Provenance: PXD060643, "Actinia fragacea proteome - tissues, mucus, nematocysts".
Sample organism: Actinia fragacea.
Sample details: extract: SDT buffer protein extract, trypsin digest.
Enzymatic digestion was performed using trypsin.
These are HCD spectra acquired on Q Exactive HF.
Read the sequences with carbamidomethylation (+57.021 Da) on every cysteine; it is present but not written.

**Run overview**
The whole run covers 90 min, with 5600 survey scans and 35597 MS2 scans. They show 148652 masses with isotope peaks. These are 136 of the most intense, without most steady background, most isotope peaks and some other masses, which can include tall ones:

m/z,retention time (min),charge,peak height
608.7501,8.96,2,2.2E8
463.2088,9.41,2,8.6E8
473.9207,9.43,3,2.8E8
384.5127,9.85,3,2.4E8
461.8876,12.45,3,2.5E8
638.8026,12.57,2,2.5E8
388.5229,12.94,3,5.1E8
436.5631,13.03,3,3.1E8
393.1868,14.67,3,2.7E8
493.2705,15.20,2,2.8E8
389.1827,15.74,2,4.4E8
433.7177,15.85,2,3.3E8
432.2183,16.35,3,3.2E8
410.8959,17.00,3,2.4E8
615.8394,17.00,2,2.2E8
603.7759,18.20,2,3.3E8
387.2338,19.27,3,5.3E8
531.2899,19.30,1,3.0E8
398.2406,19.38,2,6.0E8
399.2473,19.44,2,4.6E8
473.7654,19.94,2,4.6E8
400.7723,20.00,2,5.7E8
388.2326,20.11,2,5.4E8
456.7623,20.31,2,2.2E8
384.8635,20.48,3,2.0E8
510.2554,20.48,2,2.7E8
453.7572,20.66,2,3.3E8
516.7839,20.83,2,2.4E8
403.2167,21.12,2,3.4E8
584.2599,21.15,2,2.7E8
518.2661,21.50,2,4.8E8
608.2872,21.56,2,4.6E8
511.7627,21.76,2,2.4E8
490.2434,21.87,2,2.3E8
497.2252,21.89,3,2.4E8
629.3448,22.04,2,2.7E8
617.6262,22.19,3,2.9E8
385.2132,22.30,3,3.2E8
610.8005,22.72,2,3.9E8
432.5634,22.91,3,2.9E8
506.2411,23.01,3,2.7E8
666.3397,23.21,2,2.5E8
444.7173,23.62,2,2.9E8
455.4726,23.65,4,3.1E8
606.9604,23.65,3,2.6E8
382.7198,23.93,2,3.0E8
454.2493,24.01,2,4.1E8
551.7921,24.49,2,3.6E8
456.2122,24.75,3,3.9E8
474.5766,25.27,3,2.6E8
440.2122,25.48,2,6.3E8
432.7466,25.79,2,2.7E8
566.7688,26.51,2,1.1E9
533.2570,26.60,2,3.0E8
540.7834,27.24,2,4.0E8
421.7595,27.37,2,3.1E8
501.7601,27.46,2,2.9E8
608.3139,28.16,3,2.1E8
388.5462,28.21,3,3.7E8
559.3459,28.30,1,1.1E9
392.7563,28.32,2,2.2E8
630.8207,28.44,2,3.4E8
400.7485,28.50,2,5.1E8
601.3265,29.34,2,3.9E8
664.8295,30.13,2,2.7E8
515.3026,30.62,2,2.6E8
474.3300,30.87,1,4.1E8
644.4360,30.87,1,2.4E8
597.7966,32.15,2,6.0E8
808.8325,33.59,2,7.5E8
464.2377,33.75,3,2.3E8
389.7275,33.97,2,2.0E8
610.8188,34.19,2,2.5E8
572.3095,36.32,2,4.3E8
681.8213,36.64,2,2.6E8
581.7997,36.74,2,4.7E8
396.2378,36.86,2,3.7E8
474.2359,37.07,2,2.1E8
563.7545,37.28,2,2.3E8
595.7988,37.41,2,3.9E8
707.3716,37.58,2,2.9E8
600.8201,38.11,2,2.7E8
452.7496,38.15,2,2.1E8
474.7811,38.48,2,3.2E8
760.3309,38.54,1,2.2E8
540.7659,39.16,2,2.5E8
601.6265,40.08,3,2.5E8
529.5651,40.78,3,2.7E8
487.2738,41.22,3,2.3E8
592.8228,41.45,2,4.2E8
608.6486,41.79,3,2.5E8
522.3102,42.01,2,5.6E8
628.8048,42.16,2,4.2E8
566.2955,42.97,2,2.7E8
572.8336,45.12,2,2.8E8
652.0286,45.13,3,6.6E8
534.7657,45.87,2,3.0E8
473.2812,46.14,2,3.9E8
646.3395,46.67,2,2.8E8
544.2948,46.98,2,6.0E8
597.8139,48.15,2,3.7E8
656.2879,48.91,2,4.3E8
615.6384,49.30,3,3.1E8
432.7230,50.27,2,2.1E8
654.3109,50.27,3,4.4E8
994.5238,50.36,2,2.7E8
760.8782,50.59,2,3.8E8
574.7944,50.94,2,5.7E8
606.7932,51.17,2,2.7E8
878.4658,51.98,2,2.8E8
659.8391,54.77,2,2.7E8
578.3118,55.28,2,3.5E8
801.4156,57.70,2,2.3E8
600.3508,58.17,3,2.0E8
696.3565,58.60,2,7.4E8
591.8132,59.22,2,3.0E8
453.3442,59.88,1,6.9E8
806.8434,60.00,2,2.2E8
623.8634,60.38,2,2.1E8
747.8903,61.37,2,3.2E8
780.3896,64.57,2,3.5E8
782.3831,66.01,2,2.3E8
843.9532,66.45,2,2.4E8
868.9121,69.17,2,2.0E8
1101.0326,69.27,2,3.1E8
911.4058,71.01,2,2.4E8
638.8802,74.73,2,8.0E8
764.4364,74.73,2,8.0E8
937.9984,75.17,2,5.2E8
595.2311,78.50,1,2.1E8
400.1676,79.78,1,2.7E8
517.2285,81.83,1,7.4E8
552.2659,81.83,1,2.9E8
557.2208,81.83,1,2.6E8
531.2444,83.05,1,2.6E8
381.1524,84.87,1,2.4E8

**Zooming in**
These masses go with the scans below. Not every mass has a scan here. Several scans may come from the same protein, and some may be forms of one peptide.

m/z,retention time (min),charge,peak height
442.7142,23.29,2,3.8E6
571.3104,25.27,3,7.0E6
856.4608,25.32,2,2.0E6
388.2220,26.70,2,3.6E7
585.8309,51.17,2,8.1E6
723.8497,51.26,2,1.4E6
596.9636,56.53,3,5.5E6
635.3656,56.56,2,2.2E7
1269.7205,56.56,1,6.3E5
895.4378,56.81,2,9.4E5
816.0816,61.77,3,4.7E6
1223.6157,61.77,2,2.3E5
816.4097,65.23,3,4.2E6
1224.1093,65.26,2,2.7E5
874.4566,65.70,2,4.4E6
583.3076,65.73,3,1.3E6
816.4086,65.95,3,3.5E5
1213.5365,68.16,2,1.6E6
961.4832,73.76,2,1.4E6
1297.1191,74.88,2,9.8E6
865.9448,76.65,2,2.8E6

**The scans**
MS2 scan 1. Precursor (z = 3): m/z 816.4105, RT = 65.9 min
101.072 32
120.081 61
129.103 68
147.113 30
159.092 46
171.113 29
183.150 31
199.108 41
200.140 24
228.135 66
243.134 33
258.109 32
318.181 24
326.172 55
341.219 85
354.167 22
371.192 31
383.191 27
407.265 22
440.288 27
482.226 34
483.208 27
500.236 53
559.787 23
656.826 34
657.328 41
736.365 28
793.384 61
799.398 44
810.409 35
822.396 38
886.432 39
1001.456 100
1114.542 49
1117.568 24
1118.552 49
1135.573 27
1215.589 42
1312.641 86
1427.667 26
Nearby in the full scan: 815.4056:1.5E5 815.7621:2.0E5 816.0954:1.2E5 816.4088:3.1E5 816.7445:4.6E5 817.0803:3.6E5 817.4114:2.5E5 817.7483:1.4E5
Candidate peptides:
1. QGKPN(deam)GGLGPIDPTIDSNYDFLK | good
Explained peaks:
101.07: a1
120.08: imm. F
129.10: y1-18
147.11: y1
171.11: int GL
199.11: int PT
228.14: int GGL
326.17: int PID
383.19: int GPID
407.27: y3
656.83: y11^2
657.33: y11^2 13C
736.37: b8-17
793.38: b9-17
799.40: y6
810.41: b9
886.43: y7
1001.46: y8
1114.54: y9
1117.57: b12-18
1118.55: b12-17
1135.57: b12
1215.59: y10
1312.64: y11
1427.67: y12

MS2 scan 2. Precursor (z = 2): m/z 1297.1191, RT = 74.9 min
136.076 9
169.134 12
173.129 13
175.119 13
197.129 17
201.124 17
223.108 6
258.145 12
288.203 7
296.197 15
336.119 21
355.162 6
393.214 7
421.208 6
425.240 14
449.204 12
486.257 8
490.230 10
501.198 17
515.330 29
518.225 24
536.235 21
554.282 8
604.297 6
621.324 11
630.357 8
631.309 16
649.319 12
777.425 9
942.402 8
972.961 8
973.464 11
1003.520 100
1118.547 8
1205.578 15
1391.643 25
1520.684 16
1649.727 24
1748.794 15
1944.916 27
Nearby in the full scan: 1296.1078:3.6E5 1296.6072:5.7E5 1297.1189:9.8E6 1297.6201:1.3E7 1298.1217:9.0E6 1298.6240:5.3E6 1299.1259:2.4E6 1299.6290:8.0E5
Candidate peptides: no peptide assigned

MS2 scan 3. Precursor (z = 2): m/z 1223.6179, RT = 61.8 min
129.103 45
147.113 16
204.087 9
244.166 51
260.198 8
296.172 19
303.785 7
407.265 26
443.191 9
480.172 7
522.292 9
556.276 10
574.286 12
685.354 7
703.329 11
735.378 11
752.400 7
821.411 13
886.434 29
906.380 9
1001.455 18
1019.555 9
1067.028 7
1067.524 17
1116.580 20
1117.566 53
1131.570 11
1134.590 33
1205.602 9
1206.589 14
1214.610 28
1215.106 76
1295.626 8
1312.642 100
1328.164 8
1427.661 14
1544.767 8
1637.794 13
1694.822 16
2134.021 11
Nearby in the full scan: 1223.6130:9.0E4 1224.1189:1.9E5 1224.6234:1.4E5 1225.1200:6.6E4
Relative to scan 1, the neutral mass is about 0.99 Da lighter. Shared peaks include that scan's y1, y3, y7, y8, y11 and y12. Moved by the same mass: scan 1's b12 to 1134.59.
Candidate peptides:
1. QGKPNGGLGPIDPTIDSNYDFLK | firm
Explained peaks:
129.10: y1-18
147.11: y1
260.20: y2
296.17: b3-18
407.27: y3
480.17: int DSNY
522.29: y4
685.35: y5
735.38: b8-17
752.40: b8
886.43: y7
1001.46: y8
1019.56: b11
1067.03: y20^2
1067.52: y20^2 13C
1116.58: b12-18
1117.57: b12-17
1134.59: b12
1214.61: p-18^2
1215.11: p-17^2
1295.63: y11-17
1312.64: y11
1427.66: y12
1637.79: y14
1694.82: y15

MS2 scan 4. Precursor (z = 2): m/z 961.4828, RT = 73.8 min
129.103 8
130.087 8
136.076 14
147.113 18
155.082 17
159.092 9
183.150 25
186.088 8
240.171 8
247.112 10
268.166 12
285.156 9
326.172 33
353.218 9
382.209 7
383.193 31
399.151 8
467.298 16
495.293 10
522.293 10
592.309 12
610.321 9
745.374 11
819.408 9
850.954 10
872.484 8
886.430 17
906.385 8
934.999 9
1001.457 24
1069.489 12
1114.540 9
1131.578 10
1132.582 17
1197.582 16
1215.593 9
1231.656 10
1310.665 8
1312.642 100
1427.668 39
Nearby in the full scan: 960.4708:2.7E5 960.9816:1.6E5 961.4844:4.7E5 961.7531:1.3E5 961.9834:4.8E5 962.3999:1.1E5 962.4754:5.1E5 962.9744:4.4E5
Relative to scan 3, this peptide measures about 524.27 Da lighter. The peaks in common include scan 3's y1, y4, y7, y8, y11 and y12. Shifted by that mass: scan 3's b11 to 495.29 (b6 here), b12 to 610.32 (b7 here).
Candidate peptides:
1. GGLGPIDPTIDSNYDFLK | firm
Explained peaks:
129.10: y1-18
130.09: y1-17
136.08: imm. Y
147.11: y1
155.08: int GP
268.17: int LGP
285.16: b4
326.17: int PID
382.21: b5
383.19: int GPID
467.30: a6
495.29: b6
522.29: y4
592.31: b7-18
610.32: b7
819.41: y14^2
886.43: y7
1001.46: y8
1114.54: y9
1197.58: y10-18
1215.59: y10
1312.64: y11
1427.67: y12

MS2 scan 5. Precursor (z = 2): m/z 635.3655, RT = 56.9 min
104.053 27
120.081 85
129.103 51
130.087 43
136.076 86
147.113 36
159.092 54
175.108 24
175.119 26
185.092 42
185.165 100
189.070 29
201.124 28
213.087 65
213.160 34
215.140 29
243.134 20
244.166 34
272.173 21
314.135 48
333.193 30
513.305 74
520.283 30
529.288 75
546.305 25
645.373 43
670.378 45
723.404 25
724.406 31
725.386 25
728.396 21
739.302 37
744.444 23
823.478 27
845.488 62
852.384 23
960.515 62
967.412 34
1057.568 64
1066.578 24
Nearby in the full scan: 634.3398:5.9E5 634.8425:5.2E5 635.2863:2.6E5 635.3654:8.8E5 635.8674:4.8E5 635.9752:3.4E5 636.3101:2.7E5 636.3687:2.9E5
Candidate peptides:
1. VLPDTVVNVWK | firm
Explained peaks:
129.10: y1-18
130.09: y1-17
147.11: y1
159.09: imm. W
185.09: int PD-28
185.17: a2
201.12: int TV
213.09: int PD
213.16: b2
314.14: int PDT
333.19: y2
520.28: y9-18^2
529.29: y9^2
546.31: y4
645.37: y5
744.44: y6
845.49: y7
960.52: y8
1057.57: y9

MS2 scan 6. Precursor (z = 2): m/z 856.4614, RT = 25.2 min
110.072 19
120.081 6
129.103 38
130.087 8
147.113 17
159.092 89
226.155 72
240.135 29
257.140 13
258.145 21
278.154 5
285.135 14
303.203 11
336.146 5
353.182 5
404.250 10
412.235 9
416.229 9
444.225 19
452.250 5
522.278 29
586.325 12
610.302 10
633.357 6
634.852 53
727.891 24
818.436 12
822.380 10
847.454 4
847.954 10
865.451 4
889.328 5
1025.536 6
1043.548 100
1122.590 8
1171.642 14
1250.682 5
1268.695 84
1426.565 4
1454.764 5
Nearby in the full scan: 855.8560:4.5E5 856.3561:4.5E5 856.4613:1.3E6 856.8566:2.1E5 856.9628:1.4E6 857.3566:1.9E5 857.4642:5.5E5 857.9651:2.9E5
Candidate peptides:
1. GSIWPKPQGQTQTGVK | firm
Explained peaks:
129.10: y1-18
130.09: y1-17
147.11: y1
159.09: imm. W
226.16: int PK
240.14: b3-18
258.15: b3
303.20: y3
404.25: y4
412.24: int WPK
416.23: a4
444.23: b4
522.28: y10^2
586.33: y11^2
633.36: y6
634.85: y12^2
727.89: y13^2
818.44: y8
847.45: p-18^2
847.95: p-17^2
1025.54: y10-18
1043.55: y10
1171.64: y11
1250.68: y12-18
1268.70: y12
1454.76: y13

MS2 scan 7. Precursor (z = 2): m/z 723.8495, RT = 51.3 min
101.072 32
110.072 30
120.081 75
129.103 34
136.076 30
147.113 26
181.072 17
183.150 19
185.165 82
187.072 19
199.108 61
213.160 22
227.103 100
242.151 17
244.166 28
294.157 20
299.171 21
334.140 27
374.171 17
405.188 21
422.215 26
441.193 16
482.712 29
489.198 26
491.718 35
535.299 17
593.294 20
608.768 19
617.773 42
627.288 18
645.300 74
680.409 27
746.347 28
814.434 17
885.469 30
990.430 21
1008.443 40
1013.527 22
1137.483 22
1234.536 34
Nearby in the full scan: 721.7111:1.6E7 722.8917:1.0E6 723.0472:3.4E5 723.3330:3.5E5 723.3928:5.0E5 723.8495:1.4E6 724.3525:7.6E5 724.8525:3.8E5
Candidate peptides:
1. VIPEFDTPGHTFS | good
Explained peaks:
110.07: imm. H
120.08: imm. F
185.17: a2
199.11: int TP
213.16: b2
227.10: int PE
374.17: int PEF
489.20: int PEFD
608.77: y11-18^2
617.77: y11^2
627.29: y6-18
645.30: y6
746.35: y7
990.43: y9-18
1008.44: y9
1137.48: y10
1234.54: y11

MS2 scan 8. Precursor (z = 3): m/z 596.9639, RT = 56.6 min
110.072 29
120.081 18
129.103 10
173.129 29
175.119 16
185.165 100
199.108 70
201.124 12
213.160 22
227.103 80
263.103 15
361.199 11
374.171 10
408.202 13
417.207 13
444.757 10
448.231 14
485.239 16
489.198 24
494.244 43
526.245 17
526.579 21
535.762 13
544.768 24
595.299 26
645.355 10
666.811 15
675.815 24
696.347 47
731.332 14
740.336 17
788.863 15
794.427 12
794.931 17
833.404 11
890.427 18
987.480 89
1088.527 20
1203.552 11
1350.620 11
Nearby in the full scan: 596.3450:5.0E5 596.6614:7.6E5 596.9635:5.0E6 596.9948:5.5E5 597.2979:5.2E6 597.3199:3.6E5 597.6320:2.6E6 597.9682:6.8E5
Against scan 7, this peptide measures about 342.19 Da heavier. The peaks in common include scan 7's b2. Moved by the same mass, divided by the ion's charge: scan 7's y6 to 987.48 (y8 here), y7 to 1088.53 (y9 here), y9 to 1350.62 (y11 here), y11^2 to 788.86 (y13^2 here).
Candidate peptides:
1. VIPEFDTPGHTFSWR | firm
Explained peaks:
110.07: imm. H
120.08: imm. F
175.12: y1
185.17: a2
199.11: int TP
213.16: b2
227.10: int PE
263.10: int FD
361.20: y2
374.17: int PEF
408.20: y6-18^2
417.21: y6^2
448.23: y3
485.24: y8-18^2
489.20: int PEFD
494.24: y8^2
526.25: y13^3
526.58: y13^3 13C
535.76: y9-18^2
544.77: y9^2
595.30: y4
666.81: y11-18^2
675.82: y11^2
696.35: y5
731.33: y12-18^2
740.34: y12^2
788.86: y13^2
833.40: y6
890.43: y7
987.48: y8
1088.53: y9
1203.55: y10
1350.62: y11

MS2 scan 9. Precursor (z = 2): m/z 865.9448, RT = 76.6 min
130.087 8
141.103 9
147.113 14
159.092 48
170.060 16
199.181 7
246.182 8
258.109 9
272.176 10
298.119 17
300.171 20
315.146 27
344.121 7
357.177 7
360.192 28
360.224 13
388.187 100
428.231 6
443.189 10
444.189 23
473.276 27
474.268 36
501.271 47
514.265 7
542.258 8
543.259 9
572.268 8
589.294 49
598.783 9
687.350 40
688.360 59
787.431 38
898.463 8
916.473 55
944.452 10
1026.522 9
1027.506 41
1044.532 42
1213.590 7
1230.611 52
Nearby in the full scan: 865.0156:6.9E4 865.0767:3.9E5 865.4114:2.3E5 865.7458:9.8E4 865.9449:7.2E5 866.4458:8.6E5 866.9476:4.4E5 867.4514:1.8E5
Candidate peptides:
1. (pyro)-QYIIWQEVVDNNVK | firm
Explained peaks:
130.09: y1-17
147.11: y1
159.09: imm. W
246.18: y2
258.11: int QE
272.18: int IW-28
300.17: int IW
315.15: int WQ
344.12: int DNN
357.18: int QEV
360.19: a3
360.22: y3
388.19: b3
428.23: int IWQ
443.19: int VDNN
444.19: int WQE
473.28: a4
474.27: y4
501.27: b4
543.26: int WQEV
572.27: y5-17
589.29: y5
687.35: b5
688.36: y6
787.43: y7
898.46: y8-18
916.47: y8
944.45: b7
1026.52: y9-18
1027.51: y9-17
1044.53: y9
1213.59: y10-17
1230.61: y10

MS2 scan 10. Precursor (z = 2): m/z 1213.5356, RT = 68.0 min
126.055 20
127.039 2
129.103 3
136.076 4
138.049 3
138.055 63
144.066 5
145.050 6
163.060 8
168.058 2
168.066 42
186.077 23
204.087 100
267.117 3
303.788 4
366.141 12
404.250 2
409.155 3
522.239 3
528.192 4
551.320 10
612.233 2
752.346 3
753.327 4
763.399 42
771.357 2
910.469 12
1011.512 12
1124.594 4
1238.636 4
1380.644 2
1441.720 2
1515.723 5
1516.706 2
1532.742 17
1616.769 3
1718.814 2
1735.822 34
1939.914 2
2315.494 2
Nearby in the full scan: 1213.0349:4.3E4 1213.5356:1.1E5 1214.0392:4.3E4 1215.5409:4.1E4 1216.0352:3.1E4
Candidate peptides:
1. YMN(HexNAc2Hex3)LTFPDFGVTK picked at isotope +1 | good
Explained peaks:
129.10: y1-18
136.08: imm. Y
138.06: HexNAc fragment oxonium
144.07: HexNAc fragment oxonium
168.07: HexNAc-2H2O oxonium
186.08: HexNAc-H2O oxonium
204.09: HexNAc oxonium
267.12: a2
366.14: HexHexNAc oxonium
404.25: y4
409.16: b3
522.24: b4
528.19: Hex2HexNAc oxonium
551.32: y5
752.35: b6-18
753.33: b6-17
763.40: y7
910.47: y8
1011.51: y9
1124.59: y10
1238.64: y11
1532.74: Y0
1735.82: Y1

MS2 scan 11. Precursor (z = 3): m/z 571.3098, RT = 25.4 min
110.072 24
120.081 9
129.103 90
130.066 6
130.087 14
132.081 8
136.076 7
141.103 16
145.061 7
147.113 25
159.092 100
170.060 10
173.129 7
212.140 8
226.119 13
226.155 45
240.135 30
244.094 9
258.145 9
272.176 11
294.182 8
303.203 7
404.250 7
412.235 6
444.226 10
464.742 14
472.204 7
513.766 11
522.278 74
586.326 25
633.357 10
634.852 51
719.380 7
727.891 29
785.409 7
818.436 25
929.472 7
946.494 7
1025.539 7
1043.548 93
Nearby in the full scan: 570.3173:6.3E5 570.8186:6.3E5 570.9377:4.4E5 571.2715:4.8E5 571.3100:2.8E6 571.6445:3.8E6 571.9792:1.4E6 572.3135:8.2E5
Same neutral mass as scan 6, at another charge and at about the same time. Recurring here: that scan's y4, y6, y8, y10, y10^2, y11^2, y12^2 and y13^2.
Candidate peptides:
1. GSIWPKPQGQTQTGVK | firm
Explained peaks:
129.10: y1-18
130.09: y1-17
145.06: b2
147.11: y1
159.09: imm. W
226.12: int PQ
226.16: int PK
240.14: b3-18
258.15: b3
303.20: y3
404.25: y4
412.24: int WPK
444.23: b4
464.74: y9-18^2
513.77: y10-17^2
522.28: y10^2
586.33: y11^2
633.36: y6
634.85: y12^2
719.38: y13-17^2
727.89: y13^2
818.44: y8
929.47: y9-17
946.49: y9
1025.54: y10-18
1043.55: y10

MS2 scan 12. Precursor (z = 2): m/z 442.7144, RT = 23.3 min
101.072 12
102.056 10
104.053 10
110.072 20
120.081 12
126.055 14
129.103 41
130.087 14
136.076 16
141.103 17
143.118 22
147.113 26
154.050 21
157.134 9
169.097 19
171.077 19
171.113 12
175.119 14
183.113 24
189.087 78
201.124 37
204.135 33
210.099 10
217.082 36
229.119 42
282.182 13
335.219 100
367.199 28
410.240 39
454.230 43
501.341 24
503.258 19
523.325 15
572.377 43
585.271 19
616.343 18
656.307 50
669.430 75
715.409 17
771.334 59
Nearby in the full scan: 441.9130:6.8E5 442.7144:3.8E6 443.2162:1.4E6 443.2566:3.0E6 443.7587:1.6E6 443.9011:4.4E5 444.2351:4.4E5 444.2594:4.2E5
Candidate peptides:
1. LDAMSYGK | firm
Explained peaks:
104.05: imm. M
129.10: y1-18
130.09: y1-17
136.08: imm. Y
147.11: y1
201.12: a2
204.14: y2
229.12: b2
367.20: y3
454.23: y4
585.27: y5
656.31: y6
771.33: y7

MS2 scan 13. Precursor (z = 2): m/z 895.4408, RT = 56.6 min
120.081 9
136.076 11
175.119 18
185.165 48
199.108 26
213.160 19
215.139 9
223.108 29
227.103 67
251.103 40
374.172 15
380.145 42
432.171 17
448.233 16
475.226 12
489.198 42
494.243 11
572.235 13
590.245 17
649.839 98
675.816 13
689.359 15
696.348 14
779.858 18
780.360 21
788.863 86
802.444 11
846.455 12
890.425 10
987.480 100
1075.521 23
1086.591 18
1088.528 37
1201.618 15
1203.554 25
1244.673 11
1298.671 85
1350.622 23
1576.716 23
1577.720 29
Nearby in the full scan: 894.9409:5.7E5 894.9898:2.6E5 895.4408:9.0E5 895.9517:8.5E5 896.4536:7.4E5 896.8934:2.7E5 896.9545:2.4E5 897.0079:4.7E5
Candidate peptides:
1. VIPEFDTPGHTFSWR picked at isotope +1 | firm
Explained peaks:
120.08: imm. F
175.12: y1
185.17: a2
199.11: int TP
213.16: b2
227.10: int PE
374.17: int PEF
448.23: y3
489.20: int PEFD
494.24: y8^2
590.25: int PEFDT
675.82: y11^2
696.35: y5
779.86: y13-18^2
780.36: y13-18^2 13C
788.86: y13^2
890.43: y7
987.48: y8
1075.52: b10-18
1088.53: y9
1203.55: y10
1350.62: y11
1576.72: y13
1577.72: y13 13C

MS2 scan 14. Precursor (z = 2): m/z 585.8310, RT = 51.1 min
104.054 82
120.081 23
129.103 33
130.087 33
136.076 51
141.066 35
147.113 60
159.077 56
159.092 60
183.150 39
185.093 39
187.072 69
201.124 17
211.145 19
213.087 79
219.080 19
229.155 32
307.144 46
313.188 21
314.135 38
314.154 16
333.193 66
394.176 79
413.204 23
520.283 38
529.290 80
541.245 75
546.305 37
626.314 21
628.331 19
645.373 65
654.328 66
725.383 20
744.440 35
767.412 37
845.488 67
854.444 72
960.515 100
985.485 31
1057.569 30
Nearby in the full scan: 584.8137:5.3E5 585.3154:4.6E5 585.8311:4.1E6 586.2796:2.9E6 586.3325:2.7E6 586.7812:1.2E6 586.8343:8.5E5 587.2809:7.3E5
Relative to scan 5, this peptide measures about 99.07 Da lighter. Shared peaks include scan 5's y2, y4, y5, y6, y7, y8, y9 and y9^2.
Candidate peptides:
1. LPDTVVNVWK | firm
Explained peaks:
129.10: y1-18
130.09: y1-17
147.11: y1
159.09: imm. W
183.15: a2
211.15: b2
313.19: int VVN
314.14: int PDT
333.19: y2
413.20: int PDTV
520.28: y9-18^2
529.29: y9^2
546.31: y4
626.31: int PDTVVN
645.37: y5
744.44: y6
845.49: y7
960.52: y8
1057.57: y9

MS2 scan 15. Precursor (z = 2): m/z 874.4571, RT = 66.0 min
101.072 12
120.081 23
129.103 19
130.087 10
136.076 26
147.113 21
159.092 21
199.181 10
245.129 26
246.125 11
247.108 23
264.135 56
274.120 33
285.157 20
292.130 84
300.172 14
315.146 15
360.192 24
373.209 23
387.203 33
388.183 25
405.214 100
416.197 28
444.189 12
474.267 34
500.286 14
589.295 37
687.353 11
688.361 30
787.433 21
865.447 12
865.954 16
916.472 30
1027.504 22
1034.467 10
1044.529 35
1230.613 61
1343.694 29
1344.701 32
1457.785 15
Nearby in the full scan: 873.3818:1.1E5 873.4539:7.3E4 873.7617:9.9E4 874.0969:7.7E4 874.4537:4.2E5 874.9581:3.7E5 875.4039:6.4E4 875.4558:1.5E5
Against scan 9, the neutral mass is about 17.02 Da heavier. Shared peaks include that scan's y1, y4, y5, y6, y7, y8, y9 and y10. Moved by the same mass: scan 9's b3 to 405.21.
Candidate peptides:
1. QYIIWQEVVDNNVK | firm
Explained peaks:
101.07: a1
129.10: y1-18
130.09: y1-17
136.08: imm. Y
147.11: y1
159.09: imm. W
264.14: a2
274.12: b2-18
292.13: b2
300.17: int IW
315.15: int WQ
387.20: b3-18
388.18: b3-17
405.21: b3
444.19: int WQE
474.27: y4
500.29: b4-18
589.30: y5
687.35: b5-17
688.36: y6
787.43: y7
865.45: p-18^2
865.95: p-18^2 13C
916.47: y8
1027.50: y9-17
1044.53: y9
1230.61: y10
1343.69: y11
1344.70: y11 13C

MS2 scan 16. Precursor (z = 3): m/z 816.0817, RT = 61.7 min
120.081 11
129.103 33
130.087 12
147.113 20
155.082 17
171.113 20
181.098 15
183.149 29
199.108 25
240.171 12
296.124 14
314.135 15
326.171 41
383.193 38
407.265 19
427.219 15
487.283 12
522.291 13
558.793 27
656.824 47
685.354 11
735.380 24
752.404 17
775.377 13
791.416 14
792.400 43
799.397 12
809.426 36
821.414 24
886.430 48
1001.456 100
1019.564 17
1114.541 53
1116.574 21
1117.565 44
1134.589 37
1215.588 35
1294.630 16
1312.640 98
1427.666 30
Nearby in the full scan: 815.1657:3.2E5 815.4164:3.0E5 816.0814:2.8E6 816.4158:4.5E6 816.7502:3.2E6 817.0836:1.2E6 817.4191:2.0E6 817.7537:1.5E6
Same neutral mass as scan 3, at another charge and at about the same time. The peaks in common include that scan's y1, y3, y4, y5, y7, y8, y11 and y12.
Candidate peptides:
1. QGKPNGGLGPIDPTIDSNYDFLK | firm
Explained peaks:
120.08: imm. F
129.10: y1-18
130.09: y1-17
147.11: y1
155.08: int GP
171.11: int GL
181.10: int PT-18
199.11: int PT
296.12: int DPT-18
314.14: int DPT
326.17: int PID
383.19: int GPID
407.27: y3
427.22: int IDPT
522.29: y4
558.79: b12-18^2
656.82: y11^2
685.35: y5
735.38: b8-17
752.40: b8
791.42: b9-18
792.40: b9-17
799.40: y6
809.43: b9
886.43: y7
1001.46: y8
1019.56: b11
1114.54: y9
1116.57: b12-18
1117.57: b12-17
1134.59: b12
1215.59: y10
1294.63: y11-18
1312.64: y11
1427.67: y12

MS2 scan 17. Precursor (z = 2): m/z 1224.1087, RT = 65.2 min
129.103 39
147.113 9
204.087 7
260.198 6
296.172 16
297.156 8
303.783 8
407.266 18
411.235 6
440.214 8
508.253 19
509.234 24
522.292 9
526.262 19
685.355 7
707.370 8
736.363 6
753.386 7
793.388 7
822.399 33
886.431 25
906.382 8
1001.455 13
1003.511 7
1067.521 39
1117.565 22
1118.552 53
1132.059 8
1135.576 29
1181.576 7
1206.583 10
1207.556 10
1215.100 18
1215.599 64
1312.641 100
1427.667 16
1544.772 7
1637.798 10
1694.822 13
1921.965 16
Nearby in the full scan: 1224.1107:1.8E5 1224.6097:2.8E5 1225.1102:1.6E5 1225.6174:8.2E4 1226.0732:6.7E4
The same neutral mass as scan 1, in a different charge state. Shared peaks include scan 1's b12, y1, y3, y7, y8, y10, y11 and y12.
Candidate peptides:
1. QGKPN(deam)GGLGPIDPTIDSNYDFLK | firm
Explained peaks:
129.10: y1-18
147.11: y1
260.20: y2
296.17: b3-18
297.16: b3-17
407.27: y3
411.24: b4
440.21: int PN(deam)GGL
508.25: b5-18
509.23: b5-17
522.29: y4
526.26: b5
685.36: y5
736.36: b8-17
753.39: b8
793.39: b9-17
886.43: y7
1001.46: y8
1003.51: b11-17
1067.52: y20^2
1117.57: b12-18
1118.55: b12-17
1135.58: b12
1215.10: p-18^2
1215.60: y10
1312.64: y11
1427.67: y12
1544.77: b16-17
1637.80: y14
1694.82: y15
1921.97: y18

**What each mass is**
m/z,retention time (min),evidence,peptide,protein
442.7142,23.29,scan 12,LDAMSYGK,Beta-hexosaminidase (A0A6P8HD84)
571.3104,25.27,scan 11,GSIWPKPQGQTQTGVK,Beta-hexosaminidase (A0A6P8HD84)
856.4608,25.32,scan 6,GSIWPKPQGQTQTGVK,Beta-hexosaminidase (A0A6P8HD84)
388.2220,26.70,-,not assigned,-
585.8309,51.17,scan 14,LPDTVVNVWK,Beta-hexosaminidase (A0A6P8HD84)
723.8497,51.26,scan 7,VIPEFDTPGHTFS,Beta-hexosaminidase (A0A6P8HD84)
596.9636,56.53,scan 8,VIPEFDTPGHTFSWR,Beta-hexosaminidase (A0A6P8HD84)
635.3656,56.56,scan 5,VLPDTVVNVWK,Beta-hexosaminidase (A0A6P8HD84)
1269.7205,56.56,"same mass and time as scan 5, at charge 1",VLPDTVVNVWK,Beta-hexosaminidase (A0A6P8HD84)
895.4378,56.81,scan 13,VIPEFDTPGHTFSWR picked at isotope +1,Beta-hexosaminidase (A0A6P8HD84)
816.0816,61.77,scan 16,QGKPNGGLGPIDPTIDSNYDFLK,Beta-hexosaminidase (A0A6P8HD84)
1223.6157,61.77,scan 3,QGKPNGGLGPIDPTIDSNYDFLK,Beta-hexosaminidase (A0A6P8HD84)
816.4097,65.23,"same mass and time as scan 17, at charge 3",QGKPN(deam)GGLGPIDPTIDSNYDFLK,Beta-hexosaminidase (A0A6P8HD84)
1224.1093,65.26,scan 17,QGKPN(deam)GGLGPIDPTIDSNYDFLK,Beta-hexosaminidase (A0A6P8HD84)
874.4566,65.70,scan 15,QYIIWQEVVDNNVK,Beta-hexosaminidase (A0A6P8HD84)
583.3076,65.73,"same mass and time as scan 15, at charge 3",QYIIWQEVVDNNVK,Beta-hexosaminidase (A0A6P8HD84)
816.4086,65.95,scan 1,QGKPN(deam)GGLGPIDPTIDSNYDFLK,Beta-hexosaminidase (A0A6P8HD84)
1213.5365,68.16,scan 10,YMN(HexNAc2Hex3)LTFPDFGVTK picked at isotope +1,Beta-hexosaminidase (A0A6P8HD84)
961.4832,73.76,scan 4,GGLGPIDPTIDSNYDFLK,Beta-hexosaminidase (A0A6P8HD84)
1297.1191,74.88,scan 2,not assigned,-
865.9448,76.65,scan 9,(pyro)-QYIIWQEVVDNNVK,Beta-hexosaminidase (A0A6P8HD84)

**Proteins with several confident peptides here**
- Scans 1, 3, 4, 5, 6, 7, 8, 9, 10, 11, 12, 13, 14, 15, 16 and 17: 10 peptides of Beta-hexosaminidase (LOC116287940, A0A6P8HD84, Actinia tenebrosa). These scans cover residues 51-66, 93-105, 209-216, 272-286, 299-321 and 388-412 of its 547 residues.